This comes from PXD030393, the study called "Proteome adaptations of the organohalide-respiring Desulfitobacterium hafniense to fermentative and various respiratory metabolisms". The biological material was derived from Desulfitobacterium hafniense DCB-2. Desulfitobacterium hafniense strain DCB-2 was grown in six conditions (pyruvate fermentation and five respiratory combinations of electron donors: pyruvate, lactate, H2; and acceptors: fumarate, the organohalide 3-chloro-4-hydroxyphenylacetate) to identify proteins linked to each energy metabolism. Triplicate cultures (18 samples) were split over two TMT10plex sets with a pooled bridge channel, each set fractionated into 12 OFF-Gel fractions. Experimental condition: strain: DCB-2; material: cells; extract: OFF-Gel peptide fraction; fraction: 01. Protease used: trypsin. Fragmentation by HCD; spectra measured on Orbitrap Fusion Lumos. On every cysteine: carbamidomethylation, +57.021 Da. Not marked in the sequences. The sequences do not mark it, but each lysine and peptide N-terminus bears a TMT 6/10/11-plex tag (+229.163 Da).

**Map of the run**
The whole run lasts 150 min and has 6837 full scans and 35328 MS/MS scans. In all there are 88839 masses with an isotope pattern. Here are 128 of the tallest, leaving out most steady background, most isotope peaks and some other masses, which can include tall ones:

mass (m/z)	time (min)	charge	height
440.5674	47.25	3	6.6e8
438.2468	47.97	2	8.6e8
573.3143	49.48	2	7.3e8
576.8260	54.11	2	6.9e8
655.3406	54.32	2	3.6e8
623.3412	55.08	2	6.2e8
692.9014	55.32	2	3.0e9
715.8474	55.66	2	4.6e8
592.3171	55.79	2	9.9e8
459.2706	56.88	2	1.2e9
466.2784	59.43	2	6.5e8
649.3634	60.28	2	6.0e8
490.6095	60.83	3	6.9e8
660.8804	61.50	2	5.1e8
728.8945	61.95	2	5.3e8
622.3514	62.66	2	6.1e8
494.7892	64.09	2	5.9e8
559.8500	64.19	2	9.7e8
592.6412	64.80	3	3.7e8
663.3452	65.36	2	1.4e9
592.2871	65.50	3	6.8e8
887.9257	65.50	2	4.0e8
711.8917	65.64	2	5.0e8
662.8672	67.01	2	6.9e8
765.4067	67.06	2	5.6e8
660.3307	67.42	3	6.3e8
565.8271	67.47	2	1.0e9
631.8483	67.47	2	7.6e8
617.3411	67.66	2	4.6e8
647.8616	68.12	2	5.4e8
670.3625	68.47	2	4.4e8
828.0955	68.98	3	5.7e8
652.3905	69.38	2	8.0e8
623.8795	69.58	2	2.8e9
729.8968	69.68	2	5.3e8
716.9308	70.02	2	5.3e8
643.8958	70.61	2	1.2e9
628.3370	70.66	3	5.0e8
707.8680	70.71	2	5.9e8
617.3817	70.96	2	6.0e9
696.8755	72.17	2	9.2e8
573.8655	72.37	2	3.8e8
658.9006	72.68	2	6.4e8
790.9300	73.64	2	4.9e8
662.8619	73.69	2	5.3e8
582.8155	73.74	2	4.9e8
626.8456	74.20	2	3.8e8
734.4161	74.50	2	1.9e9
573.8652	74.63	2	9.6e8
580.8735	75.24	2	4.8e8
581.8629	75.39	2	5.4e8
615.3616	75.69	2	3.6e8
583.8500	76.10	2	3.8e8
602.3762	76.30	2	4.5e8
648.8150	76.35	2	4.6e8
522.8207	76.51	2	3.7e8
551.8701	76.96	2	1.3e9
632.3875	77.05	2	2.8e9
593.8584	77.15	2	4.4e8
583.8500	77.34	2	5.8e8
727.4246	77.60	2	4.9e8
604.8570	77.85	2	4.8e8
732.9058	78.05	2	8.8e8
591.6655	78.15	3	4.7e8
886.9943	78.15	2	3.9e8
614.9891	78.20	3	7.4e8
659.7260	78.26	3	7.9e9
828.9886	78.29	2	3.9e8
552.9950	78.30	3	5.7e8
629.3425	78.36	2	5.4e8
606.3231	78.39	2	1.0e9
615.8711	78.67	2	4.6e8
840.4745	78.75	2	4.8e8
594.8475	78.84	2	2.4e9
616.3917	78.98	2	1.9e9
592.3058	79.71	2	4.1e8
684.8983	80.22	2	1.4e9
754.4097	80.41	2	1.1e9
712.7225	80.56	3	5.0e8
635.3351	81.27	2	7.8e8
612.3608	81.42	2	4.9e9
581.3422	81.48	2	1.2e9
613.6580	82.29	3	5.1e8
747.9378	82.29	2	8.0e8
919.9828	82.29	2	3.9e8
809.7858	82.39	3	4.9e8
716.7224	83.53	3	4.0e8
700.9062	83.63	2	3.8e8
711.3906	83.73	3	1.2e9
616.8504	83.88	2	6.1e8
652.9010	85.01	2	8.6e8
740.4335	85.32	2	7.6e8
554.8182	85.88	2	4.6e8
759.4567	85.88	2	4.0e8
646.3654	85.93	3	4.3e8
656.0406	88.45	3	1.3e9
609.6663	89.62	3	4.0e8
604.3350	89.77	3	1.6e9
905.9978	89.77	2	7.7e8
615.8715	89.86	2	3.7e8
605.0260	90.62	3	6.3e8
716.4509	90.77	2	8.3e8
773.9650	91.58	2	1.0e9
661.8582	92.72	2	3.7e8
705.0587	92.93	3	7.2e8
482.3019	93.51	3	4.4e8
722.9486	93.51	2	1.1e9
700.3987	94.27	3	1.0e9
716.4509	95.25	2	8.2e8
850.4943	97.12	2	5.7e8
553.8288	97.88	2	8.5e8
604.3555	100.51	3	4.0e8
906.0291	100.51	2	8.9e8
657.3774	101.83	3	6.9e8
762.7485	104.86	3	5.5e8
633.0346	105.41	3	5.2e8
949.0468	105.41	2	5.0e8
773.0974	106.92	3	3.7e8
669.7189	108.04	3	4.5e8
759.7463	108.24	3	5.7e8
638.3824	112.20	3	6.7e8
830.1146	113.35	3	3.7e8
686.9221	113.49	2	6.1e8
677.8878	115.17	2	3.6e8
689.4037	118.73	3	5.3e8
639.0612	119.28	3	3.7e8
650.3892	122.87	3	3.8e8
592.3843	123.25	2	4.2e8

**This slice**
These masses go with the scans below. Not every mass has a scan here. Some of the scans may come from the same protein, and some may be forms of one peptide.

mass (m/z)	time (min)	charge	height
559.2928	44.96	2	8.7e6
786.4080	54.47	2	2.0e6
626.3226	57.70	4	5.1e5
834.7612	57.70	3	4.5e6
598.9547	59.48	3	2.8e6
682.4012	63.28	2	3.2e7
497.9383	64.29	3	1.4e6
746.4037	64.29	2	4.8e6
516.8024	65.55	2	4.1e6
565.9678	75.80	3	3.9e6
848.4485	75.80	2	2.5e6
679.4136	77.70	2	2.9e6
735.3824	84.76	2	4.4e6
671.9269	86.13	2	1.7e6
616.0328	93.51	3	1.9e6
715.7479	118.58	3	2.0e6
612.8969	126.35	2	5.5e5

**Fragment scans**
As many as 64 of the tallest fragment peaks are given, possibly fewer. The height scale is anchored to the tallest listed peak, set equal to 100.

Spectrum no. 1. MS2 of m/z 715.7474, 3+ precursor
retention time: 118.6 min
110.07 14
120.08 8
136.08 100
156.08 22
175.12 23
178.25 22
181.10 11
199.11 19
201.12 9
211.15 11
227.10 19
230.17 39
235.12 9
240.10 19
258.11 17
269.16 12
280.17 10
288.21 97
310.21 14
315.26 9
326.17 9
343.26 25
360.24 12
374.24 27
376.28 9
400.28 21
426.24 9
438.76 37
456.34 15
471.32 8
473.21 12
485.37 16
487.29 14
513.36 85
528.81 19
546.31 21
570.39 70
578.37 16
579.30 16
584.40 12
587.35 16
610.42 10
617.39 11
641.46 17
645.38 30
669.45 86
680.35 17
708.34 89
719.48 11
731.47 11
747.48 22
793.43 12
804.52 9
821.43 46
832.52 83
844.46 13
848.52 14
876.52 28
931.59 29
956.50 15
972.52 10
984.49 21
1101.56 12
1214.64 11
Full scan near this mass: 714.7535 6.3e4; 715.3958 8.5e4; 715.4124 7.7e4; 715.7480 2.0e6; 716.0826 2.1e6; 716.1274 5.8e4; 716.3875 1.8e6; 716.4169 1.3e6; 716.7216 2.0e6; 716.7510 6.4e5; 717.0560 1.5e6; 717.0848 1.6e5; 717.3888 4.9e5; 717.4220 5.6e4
Matched peaks: 175.12 (y1), 288.21 (y2), 587.35 (y5), 844.46 (y7), 972.52 (y8), 1101.56 (y9), 1214.64 (y10), 343.26 (b1), 456.34 (b2), 570.39 (b3), 669.45 (b4), 832.52 (b5), 931.59 (b6), 315.26 (a1), 641.46 (a4), 804.52 (a5), 136.08 (Y immonium), 230.17 (cleaved tag)
Best candidate: LINVYVLEQQEIADIR
Assignment confidence: high

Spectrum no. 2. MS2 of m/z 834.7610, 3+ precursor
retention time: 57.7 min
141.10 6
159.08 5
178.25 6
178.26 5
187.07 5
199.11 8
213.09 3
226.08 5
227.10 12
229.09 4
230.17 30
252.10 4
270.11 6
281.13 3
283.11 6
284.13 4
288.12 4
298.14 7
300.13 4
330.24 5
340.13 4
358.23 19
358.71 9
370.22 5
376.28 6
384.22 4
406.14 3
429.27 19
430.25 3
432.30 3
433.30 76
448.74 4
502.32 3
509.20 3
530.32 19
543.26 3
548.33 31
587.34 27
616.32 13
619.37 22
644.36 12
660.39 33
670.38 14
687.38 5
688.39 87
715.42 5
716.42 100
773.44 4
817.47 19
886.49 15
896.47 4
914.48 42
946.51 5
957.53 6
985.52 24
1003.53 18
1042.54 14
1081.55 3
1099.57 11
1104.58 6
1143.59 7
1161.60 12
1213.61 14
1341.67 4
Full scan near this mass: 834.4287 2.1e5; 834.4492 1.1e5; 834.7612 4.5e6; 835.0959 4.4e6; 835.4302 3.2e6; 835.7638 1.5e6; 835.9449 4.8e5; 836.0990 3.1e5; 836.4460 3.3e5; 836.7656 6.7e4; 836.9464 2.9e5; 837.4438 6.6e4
Matched peaks: 376.28 (y1), 433.30 (y2), 548.33 (y3), 619.37 (y4), 716.42 (y5), 358.71 (y5²⁺), 817.47 (y6), 946.51 (y7), 1003.53 (y8), 1104.58 (y9), 1161.60 (y10), 358.23 (b1), 429.27 (b2), 530.32 (b3), 587.34 (b4), 688.39 (b5), 914.48 (b7), 985.52 (b8), 1042.54 (b9), 1099.57 (b10), 1213.61 (b11), 1341.67 (b12), 1143.59 (y10-H2O), 670.38 (b5-H2O), 896.47 (b7-H2O), 1081.55 (b10-H2O), 330.24 (a1), 502.32 (a3), 660.39 (a5), 886.49 (a7), 957.53 (a8), 159.08 (int(TG)), 187.07 (int(GE)), 199.11 (int(TP)), 227.10 (int(PE)), 229.09 (int(GGN)), 270.11 (int(TGE-H2O)), 284.13 (int(PAD)), 288.12 (int(TGE)), 298.14 (int(PEA)), 300.13 (int(GNQ)), 230.17 (cleaved tag)
Best candidate: QATGTPEAGGNQGTGETPADGK
Assignment confidence: high

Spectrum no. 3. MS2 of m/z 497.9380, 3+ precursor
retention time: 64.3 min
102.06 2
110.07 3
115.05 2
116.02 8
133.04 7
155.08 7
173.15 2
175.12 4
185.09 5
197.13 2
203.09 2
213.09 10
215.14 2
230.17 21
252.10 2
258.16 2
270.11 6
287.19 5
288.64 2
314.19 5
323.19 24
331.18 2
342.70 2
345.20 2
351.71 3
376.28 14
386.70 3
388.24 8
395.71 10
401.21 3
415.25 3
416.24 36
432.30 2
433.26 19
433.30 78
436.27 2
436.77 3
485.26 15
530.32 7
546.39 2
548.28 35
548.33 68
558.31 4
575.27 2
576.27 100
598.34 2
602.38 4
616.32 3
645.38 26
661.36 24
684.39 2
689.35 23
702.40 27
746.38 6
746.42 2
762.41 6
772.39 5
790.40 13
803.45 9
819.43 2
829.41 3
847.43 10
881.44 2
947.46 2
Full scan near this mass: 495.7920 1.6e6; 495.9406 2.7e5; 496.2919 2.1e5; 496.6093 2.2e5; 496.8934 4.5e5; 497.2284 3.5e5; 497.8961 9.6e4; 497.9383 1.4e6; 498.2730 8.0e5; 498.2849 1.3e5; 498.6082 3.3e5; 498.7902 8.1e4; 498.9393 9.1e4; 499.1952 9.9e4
Matched peaks: 376.28 (y1), 433.30 (y2), 548.33 (y3), 645.38 (y4), 323.19 (y4²⁺), 702.40 (y5), 351.71 (y5²⁺), 803.45 (y6), 287.19 (b1), 416.24 (b2), 576.27 (b3), 689.35 (b4), 790.40 (b5), 847.43 (b6), 530.32 (y3-H2O), 314.19 (y4-H2O²⁺), 684.39 (y5-H2O), 342.70 (y5-H2O²⁺), 772.39 (b5-H2O), 829.41 (b6-H2O), 388.24 (a2), 548.28 (a3), 661.36 (a4), 762.41 (a5), 819.43 (a6), 155.08 (int(GP)), 185.09 (int(PD-CO)), 197.13 (int(IT-H2O)), 213.09 (int(PD)), 215.14 (int(IT)), 270.11 (int(GPD)), 102.06 (E immonium), 133.04 (C(cam) immonium), 230.17 (cleaved tag)
Best candidate: GECITGPDGK
Assignment confidence: high

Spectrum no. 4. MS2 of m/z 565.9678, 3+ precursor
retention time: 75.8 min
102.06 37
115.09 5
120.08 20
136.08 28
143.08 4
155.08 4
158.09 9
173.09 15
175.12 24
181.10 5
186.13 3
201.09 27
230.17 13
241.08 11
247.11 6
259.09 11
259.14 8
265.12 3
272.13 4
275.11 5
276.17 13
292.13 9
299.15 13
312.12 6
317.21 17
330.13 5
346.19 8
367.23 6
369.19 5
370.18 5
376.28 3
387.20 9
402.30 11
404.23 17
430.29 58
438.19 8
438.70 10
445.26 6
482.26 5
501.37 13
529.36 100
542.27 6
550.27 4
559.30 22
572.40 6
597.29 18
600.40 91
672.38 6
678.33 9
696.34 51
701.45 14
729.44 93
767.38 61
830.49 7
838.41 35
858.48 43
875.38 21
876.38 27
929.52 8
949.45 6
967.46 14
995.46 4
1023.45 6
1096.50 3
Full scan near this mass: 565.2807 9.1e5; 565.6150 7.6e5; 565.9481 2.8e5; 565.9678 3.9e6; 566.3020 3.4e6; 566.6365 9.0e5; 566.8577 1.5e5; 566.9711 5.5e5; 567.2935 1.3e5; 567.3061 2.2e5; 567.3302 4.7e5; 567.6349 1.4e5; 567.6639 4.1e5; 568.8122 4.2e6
Matched peaks: 175.12 (y1), 276.17 (y2), 404.23 (y3), 696.34 (y5), 767.38 (y6), 838.41 (y7), 967.46 (y8), 1096.50 (y9), 317.21 (b1), 430.29 (b2), 529.36 (b3), 600.40 (b4), 729.44 (b5), 858.48 (b6), 929.52 (b7), 158.09 (y1-NH3), 259.14 (y2-NH3), 387.20 (y3-NH3), 550.27 (y4-NH3), 678.33 (y5-H2O), 949.45 (y8-H2O), 402.30 (a2), 501.37 (a3), 572.40 (a4), 701.45 (a5), 830.49 (a6), 115.09 (int(AA-CO)), 143.08 (int(AA)), 173.09 (int(AE-CO)), 201.09 (int(AE)), 241.08 (int(EE-H2O)), 259.09 (int(EE)), 272.13 (int(EAA)), 292.13 (int(YQ)), 312.12 (int(AEE-H2O)), 330.13 (int(AEE)), 102.06 (E immonium), 136.08 (Y immonium), 230.17 (cleaved tag)
Best candidate: SLVAEEAAEYQTR
Assignment confidence: high
Further peaks fit a co-eluting peptide: HDDYDFINVGNR (3+, m/z 565.28): 346.19 (y3), 445.26 (y4), 482.26 (b2), 559.30 (y5), 597.29 (b3), 672.38 (y6), 875.38 (b5)

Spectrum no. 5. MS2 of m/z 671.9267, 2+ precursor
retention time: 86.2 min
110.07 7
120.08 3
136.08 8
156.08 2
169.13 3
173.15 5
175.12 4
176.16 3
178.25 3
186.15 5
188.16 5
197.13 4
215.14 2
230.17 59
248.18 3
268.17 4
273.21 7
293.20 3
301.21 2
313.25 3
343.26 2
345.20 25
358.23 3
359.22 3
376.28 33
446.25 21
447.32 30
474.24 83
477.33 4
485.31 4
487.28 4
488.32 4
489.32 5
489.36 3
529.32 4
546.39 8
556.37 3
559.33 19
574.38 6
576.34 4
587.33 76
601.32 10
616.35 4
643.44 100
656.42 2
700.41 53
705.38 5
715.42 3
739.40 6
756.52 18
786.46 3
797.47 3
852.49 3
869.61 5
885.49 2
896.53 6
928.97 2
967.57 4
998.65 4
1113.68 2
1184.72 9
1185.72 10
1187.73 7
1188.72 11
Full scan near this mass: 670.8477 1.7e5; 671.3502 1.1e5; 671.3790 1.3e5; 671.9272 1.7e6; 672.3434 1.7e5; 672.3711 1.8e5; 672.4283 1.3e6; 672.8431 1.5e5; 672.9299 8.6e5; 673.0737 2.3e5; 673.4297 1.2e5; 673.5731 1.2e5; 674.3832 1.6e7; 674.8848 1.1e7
Matched peaks: 376.28 (y1), 447.32 (y2), 546.39 (y3), 643.44 (y4), 756.52 (y5), 869.61 (y6), 998.65 (y7), 345.20 (b1), 474.24 (b2), 587.33 (b3), 700.41 (b4), 797.47 (b5), 896.53 (b6), 967.57 (b7), 446.25 (a2), 559.33 (a3), 169.13 (int(PV-CO)), 197.13 (int(PV)), 268.17 (int(PVA)), 230.17 (cleaved tag)
Best candidate: DEIIPVAK
Assignment confidence: high

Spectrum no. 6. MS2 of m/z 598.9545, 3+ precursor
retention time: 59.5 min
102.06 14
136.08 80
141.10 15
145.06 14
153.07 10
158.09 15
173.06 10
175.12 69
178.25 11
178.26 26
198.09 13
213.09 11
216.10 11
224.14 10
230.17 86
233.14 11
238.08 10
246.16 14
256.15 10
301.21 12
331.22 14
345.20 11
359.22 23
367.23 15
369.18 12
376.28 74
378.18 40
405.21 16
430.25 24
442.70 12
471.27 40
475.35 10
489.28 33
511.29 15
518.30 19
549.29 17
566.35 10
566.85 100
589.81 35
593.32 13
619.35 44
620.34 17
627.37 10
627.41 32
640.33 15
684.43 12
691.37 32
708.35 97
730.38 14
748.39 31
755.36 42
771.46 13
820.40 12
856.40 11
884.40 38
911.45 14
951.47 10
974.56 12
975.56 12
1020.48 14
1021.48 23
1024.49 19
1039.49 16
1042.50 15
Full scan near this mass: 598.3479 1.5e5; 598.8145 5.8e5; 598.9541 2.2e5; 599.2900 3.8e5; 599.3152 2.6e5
Matched peaks: 175.12 (y1), 405.21 (y3), 518.30 (y4), 619.35 (y5), 748.39 (y6), 911.45 (y7), 367.23 (b1), 511.29 (b3), 256.15 (b3²⁺), 640.33 (b4), 755.36 (b5), 378.18 (b5²⁺), 884.40 (b6), 442.70 (b6²⁺), 158.09 (y1-NH3), 730.38 (y6-H2O), 369.18 (b5-H2O²⁺), 856.40 (a6), 102.06 (E immonium), 136.08 (Y immonium), 230.17 (cleaved tag)
Best candidate: HGSEDEYETLTER
Assignment confidence: high

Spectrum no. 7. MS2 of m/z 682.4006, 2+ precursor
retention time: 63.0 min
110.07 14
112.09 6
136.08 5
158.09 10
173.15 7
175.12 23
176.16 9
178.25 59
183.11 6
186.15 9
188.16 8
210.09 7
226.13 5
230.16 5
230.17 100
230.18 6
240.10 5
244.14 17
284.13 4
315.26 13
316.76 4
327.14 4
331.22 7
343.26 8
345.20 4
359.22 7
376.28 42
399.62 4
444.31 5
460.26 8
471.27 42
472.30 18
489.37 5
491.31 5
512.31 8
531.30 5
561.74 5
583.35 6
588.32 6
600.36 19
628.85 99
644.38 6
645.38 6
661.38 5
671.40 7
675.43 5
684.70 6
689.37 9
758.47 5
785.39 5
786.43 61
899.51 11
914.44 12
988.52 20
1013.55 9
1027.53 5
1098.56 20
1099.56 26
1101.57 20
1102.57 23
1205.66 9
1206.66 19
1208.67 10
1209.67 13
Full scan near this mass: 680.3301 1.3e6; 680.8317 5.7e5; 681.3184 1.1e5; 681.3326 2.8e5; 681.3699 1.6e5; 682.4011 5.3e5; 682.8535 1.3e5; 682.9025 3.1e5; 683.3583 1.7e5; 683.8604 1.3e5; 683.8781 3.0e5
Matched peaks: 376.28 (y1), 491.31 (y2), 675.43 (y4), 331.22 (b1), 460.26 (b2), 588.32 (b3), 689.37 (b4), 988.52 (b7), 758.47 (y5-H2O), 230.17 (cleaved tag)
Best candidate: TEQTALDK
Assignment confidence: medium

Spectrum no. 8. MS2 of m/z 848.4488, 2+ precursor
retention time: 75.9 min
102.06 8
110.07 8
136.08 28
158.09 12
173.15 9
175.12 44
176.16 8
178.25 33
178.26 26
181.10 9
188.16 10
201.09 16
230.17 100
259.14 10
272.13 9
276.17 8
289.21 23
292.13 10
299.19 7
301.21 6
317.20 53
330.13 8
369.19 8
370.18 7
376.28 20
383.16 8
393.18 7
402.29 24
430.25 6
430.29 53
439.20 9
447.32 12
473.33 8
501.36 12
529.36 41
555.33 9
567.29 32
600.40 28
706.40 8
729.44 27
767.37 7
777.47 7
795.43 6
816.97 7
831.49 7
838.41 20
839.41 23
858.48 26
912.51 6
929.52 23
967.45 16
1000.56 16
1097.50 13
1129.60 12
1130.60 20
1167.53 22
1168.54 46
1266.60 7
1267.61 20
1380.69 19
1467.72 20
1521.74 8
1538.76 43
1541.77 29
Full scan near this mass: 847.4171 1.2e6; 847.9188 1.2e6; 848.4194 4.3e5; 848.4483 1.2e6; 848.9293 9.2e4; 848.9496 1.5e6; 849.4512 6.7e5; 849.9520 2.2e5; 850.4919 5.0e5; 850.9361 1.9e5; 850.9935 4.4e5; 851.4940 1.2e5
The same neutral mass as scan 4, at another charge and at about the same time. Shared peaks include scan 4's b5, b6, b7, y1, y2, y6, y7 and y8.
Matched peaks: 175.12 (y1), 276.17 (y2), 567.29 (y4), 767.37 (y6), 838.41 (y7), 967.45 (y8), 1167.53 (y10), 1266.60 (y11), 317.20 (b1), 430.29 (b2), 529.36 (b3), 600.40 (b4), 729.44 (b5), 858.48 (b6), 929.52 (b7), 1000.56 (b8), 1129.60 (b9), 158.09 (y1-NH3), 259.14 (y2-NH3), 289.21 (a1), 402.29 (a2), 501.36 (a3), 201.09 (int(AE)), 272.13 (int(EAA)), 292.13 (int(YQ)), 330.13 (int(AEE)), 393.18 (int(YQT)), 102.06 (E immonium), 136.08 (Y immonium), 230.17 (cleaved tag)
Best candidate: SLVAEEAAEYQTR
Assignment confidence: high

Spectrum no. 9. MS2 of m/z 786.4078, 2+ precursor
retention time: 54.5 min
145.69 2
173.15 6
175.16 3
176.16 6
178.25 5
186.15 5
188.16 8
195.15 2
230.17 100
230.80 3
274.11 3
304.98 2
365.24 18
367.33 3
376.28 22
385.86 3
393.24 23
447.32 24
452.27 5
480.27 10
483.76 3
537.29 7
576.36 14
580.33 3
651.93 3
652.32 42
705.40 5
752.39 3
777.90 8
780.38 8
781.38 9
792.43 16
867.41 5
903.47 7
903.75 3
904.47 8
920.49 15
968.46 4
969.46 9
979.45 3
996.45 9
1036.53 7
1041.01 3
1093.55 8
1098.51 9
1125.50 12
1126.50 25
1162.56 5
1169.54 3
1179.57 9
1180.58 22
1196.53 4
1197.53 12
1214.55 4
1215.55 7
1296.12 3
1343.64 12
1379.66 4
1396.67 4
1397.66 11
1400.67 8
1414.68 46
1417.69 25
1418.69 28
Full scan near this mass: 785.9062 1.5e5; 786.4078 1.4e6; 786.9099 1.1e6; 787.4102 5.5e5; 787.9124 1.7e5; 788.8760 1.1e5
Matched peaks: 376.28 (y1), 447.32 (y2), 576.36 (y3), 705.40 (y4), 792.43 (y5), 920.49 (y6), 1179.57 (y9), 393.24 (b1), 480.27 (b2), 537.29 (b3), 652.32 (b4), 780.38 (b5), 867.41 (b6), 996.45 (b7), 1125.50 (b8), 1196.53 (b9), 903.47 (y6-NH3), 365.24 (a1), 452.27 (a2), 752.39 (a5), 968.46 (a7), 230.17 (cleaved tag)
Best candidate: YSGDQSEEAK
Assignment confidence: high

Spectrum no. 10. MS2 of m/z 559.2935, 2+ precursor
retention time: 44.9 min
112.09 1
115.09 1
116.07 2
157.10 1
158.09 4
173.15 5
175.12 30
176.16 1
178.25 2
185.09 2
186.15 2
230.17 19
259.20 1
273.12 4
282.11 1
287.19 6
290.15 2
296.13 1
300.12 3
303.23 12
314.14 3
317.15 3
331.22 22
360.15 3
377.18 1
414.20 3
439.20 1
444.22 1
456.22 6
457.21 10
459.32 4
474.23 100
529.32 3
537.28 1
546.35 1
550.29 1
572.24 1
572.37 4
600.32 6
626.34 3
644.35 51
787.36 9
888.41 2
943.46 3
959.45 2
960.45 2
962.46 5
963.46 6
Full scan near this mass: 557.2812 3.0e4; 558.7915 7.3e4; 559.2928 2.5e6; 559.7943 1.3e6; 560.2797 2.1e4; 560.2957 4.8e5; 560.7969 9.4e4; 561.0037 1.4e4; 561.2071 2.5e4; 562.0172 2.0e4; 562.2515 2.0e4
Matched peaks: 175.12 (y1), 290.15 (y2), 377.18 (y3), 474.23 (y4), 787.36 (y7), 331.22 (b1), 529.32 (b3), 644.35 (b4), 943.46 (b7), 158.09 (y1-NH3), 273.12 (y2-NH3), 360.15 (y3-NH3), 456.22 (y4-H2O), 457.21 (y4-NH3), 572.24 (y5-NH3), 626.34 (b4-H2O), 303.23 (a1), 550.29 (prec-H2O²⁺), 157.10 (int(PS-CO)), 185.09 (int(PS)), 282.11 (int(DPS-H2O)), 296.13 (int(PTD-H2O)), 300.12 (int(DPS)), 314.14 (int(PTD)), 112.09 (R-NH3 immonium), 230.17 (cleaved tag)
Best candidate: TPTDPSDR
Assignment confidence: high

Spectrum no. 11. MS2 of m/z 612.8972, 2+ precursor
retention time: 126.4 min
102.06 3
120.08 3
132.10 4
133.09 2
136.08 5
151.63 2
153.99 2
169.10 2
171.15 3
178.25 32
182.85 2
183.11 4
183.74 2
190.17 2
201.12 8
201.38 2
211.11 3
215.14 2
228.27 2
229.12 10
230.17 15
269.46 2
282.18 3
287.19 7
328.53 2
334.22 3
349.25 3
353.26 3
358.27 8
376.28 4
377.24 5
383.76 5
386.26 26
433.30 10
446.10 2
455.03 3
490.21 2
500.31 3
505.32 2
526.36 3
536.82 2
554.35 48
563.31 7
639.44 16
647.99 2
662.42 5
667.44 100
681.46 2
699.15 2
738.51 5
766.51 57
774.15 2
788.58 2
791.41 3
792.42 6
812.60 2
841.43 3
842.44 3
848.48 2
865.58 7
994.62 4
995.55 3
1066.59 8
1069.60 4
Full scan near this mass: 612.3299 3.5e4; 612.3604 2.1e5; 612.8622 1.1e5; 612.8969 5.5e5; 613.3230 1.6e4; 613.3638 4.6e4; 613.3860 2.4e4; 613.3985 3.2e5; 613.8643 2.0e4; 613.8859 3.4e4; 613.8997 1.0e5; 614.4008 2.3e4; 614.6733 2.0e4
Matched peaks: 132.10 (y1), 287.19 (b1), 386.26 (b2), 554.35 (b4), 667.44 (b5), 766.51 (b6), 865.58 (b7), 994.62 (b8), 358.27 (a2), 526.36 (a4), 639.44 (a5), 738.51 (a6), 169.10 (int(PA)), 201.12 (int(VE-CO)), 211.11 (int(VE-H2O)), 229.12 (int(VE)), 282.18 (int(PAL)), 102.06 (E immonium), 230.17 (cleaved tag)
Best candidate: GVPALVVEVL
Assignment confidence: high

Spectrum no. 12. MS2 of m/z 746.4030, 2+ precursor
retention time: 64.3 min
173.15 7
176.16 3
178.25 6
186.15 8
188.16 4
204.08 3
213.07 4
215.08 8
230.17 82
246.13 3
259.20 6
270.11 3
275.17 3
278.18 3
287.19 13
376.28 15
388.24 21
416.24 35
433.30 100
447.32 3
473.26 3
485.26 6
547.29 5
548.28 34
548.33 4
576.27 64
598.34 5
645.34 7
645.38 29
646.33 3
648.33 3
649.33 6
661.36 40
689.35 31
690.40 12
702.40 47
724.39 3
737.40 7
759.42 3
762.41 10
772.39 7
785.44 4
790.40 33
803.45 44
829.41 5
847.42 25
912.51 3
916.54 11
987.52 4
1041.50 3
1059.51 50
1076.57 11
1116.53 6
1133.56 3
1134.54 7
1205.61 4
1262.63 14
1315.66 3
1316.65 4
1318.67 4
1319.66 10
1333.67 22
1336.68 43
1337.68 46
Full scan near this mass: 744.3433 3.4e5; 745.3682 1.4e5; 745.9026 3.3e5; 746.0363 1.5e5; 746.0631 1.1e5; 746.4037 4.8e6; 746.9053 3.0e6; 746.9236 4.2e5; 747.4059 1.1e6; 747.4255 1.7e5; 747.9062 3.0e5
Same neutral mass as scan 3, in a different charge state and at about the same time. Shared peaks include scan 3's b5, b6, y1, y2, y3, y4, y5 and y6.
Matched peaks: 376.28 (y1), 433.30 (y2), 548.33 (y3), 645.38 (y4), 702.40 (y5), 803.45 (y6), 916.54 (y7), 1076.57 (y8), 1205.61 (y9), 287.19 (b1), 416.24 (b2), 576.27 (b3), 689.35 (b4), 790.40 (b5), 847.42 (b6), 1059.51 (b8), 1116.53 (b9), 785.44 (y6-H2O), 772.39 (b5-H2O), 829.41 (b6-H2O), 1041.50 (b8-H2O), 259.20 (a1), 388.24 (a2), 548.28 (a3), 661.36 (a4), 762.41 (a5), 737.40 (prec-H2O²⁺), 270.11 (int(GPD)), 230.17 (cleaved tag)
Best candidate: GECITGPDGK
Assignment confidence: high

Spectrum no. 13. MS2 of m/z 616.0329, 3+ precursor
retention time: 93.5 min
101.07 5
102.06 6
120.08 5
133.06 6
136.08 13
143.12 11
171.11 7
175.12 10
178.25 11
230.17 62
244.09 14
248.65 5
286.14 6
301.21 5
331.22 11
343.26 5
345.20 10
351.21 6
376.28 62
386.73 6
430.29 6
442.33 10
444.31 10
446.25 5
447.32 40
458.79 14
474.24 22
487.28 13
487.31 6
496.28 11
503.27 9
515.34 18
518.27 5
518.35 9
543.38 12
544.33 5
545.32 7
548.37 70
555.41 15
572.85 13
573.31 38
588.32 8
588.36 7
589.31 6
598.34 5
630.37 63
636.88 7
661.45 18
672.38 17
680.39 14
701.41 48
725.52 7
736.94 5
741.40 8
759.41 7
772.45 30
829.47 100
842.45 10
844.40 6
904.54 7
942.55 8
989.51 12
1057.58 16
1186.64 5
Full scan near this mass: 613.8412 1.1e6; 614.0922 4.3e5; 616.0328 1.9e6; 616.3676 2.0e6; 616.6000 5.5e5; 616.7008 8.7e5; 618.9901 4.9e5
Matched peaks: 376.28 (y1), 447.32 (y2), 548.37 (y3), 661.45 (y4), 904.54 (y6), 331.22 (b1), 444.31 (b2), 515.34 (b3), 630.37 (b4), 701.41 (b5), 772.45 (b6), 829.47 (b7), 942.55 (b8), 1057.58 (b9), 430.29 (y2-NH3), 143.12 (int(GI-CO)), 171.11 (int(GI)), 244.09 (int(DQ)), 286.14 (int(GID)), 101.07 (Q immonium), 230.17 (cleaved tag)
Best candidate: TIADAAGIDQLTAK
Assignment confidence: high

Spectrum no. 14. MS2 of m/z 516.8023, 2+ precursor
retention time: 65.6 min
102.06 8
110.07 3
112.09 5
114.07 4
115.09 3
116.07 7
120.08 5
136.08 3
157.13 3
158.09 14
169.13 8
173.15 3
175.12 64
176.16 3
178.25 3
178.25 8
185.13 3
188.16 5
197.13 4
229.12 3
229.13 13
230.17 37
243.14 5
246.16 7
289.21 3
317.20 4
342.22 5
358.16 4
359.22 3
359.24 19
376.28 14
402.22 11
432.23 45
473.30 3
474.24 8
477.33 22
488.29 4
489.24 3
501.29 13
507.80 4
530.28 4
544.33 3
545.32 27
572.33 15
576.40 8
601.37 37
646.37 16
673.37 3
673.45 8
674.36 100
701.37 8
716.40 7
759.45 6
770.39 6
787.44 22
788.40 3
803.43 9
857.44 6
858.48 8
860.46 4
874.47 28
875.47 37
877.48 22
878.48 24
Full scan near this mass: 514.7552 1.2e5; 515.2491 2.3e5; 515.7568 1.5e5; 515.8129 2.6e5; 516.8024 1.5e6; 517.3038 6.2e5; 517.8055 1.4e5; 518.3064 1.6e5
Matched peaks: 175.12 (y1), 246.16 (y2), 359.24 (y3), 488.29 (y4), 601.37 (y5), 716.40 (y6), 317.20 (b1), 432.23 (b2), 545.32 (b3), 674.36 (b4), 787.44 (b5), 858.48 (b6), 158.09 (y1-NH3), 229.13 (y2-NH3), 342.22 (y3-NH3), 289.21 (a1), 646.37 (a4), 759.45 (a5), 507.80 (prec-H2O²⁺), 157.13 (int(IA-CO)), 185.13 (int(IA)), 229.12 (int(DL)), 243.14 (int(LE)), 358.16 (int(DLE)), 102.06 (E immonium), 112.09 (R-NH3 immonium), 230.17 (cleaved tag)
Best candidate: SDLEIAR
Assignment confidence: medium
Alternatives: SDIEIAR (very low)
Mass alone cannot separate the I and L versions.
Further peaks fit a co-eluting peptide: GDVAESSPVTK (3+, m/z 516.63): 376.28 (y1), 402.22 (b2), 477.33 (y2), 501.29 (b3), 572.33 (b4), 576.40 (y3), 673.45 (y4), 701.37 (b5), 788.40 (b6)

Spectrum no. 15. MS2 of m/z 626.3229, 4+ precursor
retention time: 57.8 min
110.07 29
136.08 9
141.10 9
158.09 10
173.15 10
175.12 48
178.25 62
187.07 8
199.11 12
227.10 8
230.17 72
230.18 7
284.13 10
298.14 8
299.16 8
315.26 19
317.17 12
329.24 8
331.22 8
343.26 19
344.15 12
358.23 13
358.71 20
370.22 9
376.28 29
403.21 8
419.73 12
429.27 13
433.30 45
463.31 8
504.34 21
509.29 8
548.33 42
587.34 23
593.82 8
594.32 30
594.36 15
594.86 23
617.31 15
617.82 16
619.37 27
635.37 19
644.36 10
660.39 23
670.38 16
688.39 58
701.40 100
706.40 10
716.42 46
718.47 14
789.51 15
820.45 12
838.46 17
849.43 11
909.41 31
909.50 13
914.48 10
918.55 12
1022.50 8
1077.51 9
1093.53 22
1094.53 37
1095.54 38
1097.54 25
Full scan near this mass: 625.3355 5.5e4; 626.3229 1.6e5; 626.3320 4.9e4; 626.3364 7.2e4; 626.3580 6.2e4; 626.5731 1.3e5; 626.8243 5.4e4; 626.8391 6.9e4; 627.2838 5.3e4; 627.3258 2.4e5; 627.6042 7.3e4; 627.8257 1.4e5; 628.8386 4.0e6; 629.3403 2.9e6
Same neutral mass as scan 2, in a different charge state and at about the same time. The peaks in common include scan 2's b5, b7, y1, y2, y3, y4, y5 and y5²⁺.
Matched peaks: 376.28 (y1), 433.30 (y2), 548.33 (y3), 619.37 (y4), 716.42 (y5), 358.71 (y5²⁺), 358.23 (b1), 429.27 (b2), 587.34 (b4), 688.39 (b5), 914.48 (b7), 670.38 (b5-H2O), 660.39 (a5), 284.13 (int(PAD)), 298.14 (int(PEA)), 230.17 (cleaved tag)
Best candidate: QATGTPEAGGNQGTGETPADGK
Assignment confidence: fairly high

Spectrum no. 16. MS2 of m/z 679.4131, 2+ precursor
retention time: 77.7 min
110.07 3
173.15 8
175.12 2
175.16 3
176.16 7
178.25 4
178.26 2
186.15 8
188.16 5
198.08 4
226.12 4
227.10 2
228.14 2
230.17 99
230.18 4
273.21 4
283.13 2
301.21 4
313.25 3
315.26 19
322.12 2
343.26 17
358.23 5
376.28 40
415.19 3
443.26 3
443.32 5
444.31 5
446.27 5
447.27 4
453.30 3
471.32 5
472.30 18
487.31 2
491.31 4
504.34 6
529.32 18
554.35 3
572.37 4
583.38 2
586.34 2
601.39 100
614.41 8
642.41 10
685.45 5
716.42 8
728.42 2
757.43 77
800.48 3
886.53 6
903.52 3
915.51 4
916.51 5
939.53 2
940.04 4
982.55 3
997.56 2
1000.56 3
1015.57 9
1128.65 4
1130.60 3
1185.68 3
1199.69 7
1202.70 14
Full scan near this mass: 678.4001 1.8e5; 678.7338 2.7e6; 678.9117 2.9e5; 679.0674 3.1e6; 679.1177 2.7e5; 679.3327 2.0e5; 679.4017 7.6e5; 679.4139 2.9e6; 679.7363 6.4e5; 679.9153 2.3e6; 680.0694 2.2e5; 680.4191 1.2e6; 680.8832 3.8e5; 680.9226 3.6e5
Matched peaks: 376.28 (y1), 504.34 (y2), 601.39 (y3), 716.42 (y4), 886.53 (y6), 1015.57 (y7), 343.26 (b1), 472.30 (b2), 529.32 (b3), 642.41 (b4), 757.43 (b5), 982.55 (b7), 487.31 (y2-NH3), 583.38 (y3-H2O), 997.56 (y7-H2O), 315.26 (a1), 444.31 (a2), 614.41 (a4), 226.12 (int(PQ)), 415.19 (int(EGID)), 230.17 (cleaved tag)
Best candidate: IEGIDPQK
Assignment confidence: high

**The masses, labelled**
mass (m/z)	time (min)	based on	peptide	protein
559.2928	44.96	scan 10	TPTDPSDR	LPXTG-motif cell wall anchor domain protein (B8FUN8)
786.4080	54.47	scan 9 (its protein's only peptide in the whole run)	YSGDQSEEAK	Pyridoxamine 5'-phosphate oxidase-related FMN-binding (B8FPX1) (rests on one peptide)
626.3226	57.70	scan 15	QATGTPEAGGNQGTGETPADGK	LPXTG-motif cell wall anchor domain protein (B8FUN8)
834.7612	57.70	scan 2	QATGTPEAGGNQGTGETPADGK	LPXTG-motif cell wall anchor domain protein (B8FUN8)
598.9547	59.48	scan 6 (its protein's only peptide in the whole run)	HGSEDEYETLTER	Stage 0 sporulation protein A homolog (B8G148) (rests on one peptide)
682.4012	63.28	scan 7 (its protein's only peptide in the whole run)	TEQTALDK (uncertain)	DNA polymerase beta domain protein region (B8FVV7), if the peptide is right (rests on one peptide)
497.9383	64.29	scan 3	GECITGPDGK	LPXTG-motif cell wall anchor domain protein (B8FUN8)
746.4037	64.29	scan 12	GECITGPDGK	LPXTG-motif cell wall anchor domain protein (B8FUN8)
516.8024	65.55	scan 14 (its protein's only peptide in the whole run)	SDLEIAR (I or L uncertain)	Molybdopterin oxidoreductase (B8FWS6) (rests on one peptide)
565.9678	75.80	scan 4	SLVAEEAAEYQTR	Prevent-host-death family protein (B8FS52)
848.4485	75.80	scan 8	SLVAEEAAEYQTR	Prevent-host-death family protein (B8FS52)
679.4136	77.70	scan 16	IEGIDPQK	LPXTG-motif cell wall anchor domain protein (B8FUN8)
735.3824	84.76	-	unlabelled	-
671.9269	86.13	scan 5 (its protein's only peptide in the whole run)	DEIIPVAK	ABC transporter related (B8FWQ1) (rests on one peptide)
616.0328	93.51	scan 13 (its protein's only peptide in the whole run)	TIADAAGIDQLTAK	Putative GTP-binding protein (B8FYY1) (rests on one peptide)
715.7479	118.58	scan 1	LINVYVLEQQEIADIR	Prevent-host-death family protein (B8FS52)
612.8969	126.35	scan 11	GVPALVVEVL	Prevent-host-death family protein (B8FS52)

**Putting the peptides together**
- Scans 1, 4, 8 and 11: 3 peptides of Prevent-host-death family protein (Dhaf_2156, B8FS52). These scans cover residues 46-58, 157-166 and 199-214 of its 242 residues.
- Scans 2, 3, 10, 12, 15 and 16: 4 peptides of LPXTG-motif cell wall anchor domain protein (Dhaf_4303, B8FUN8). These scans cover residues 1643-1650, 1713-1722 and 2059-2088 of its 2122 residues.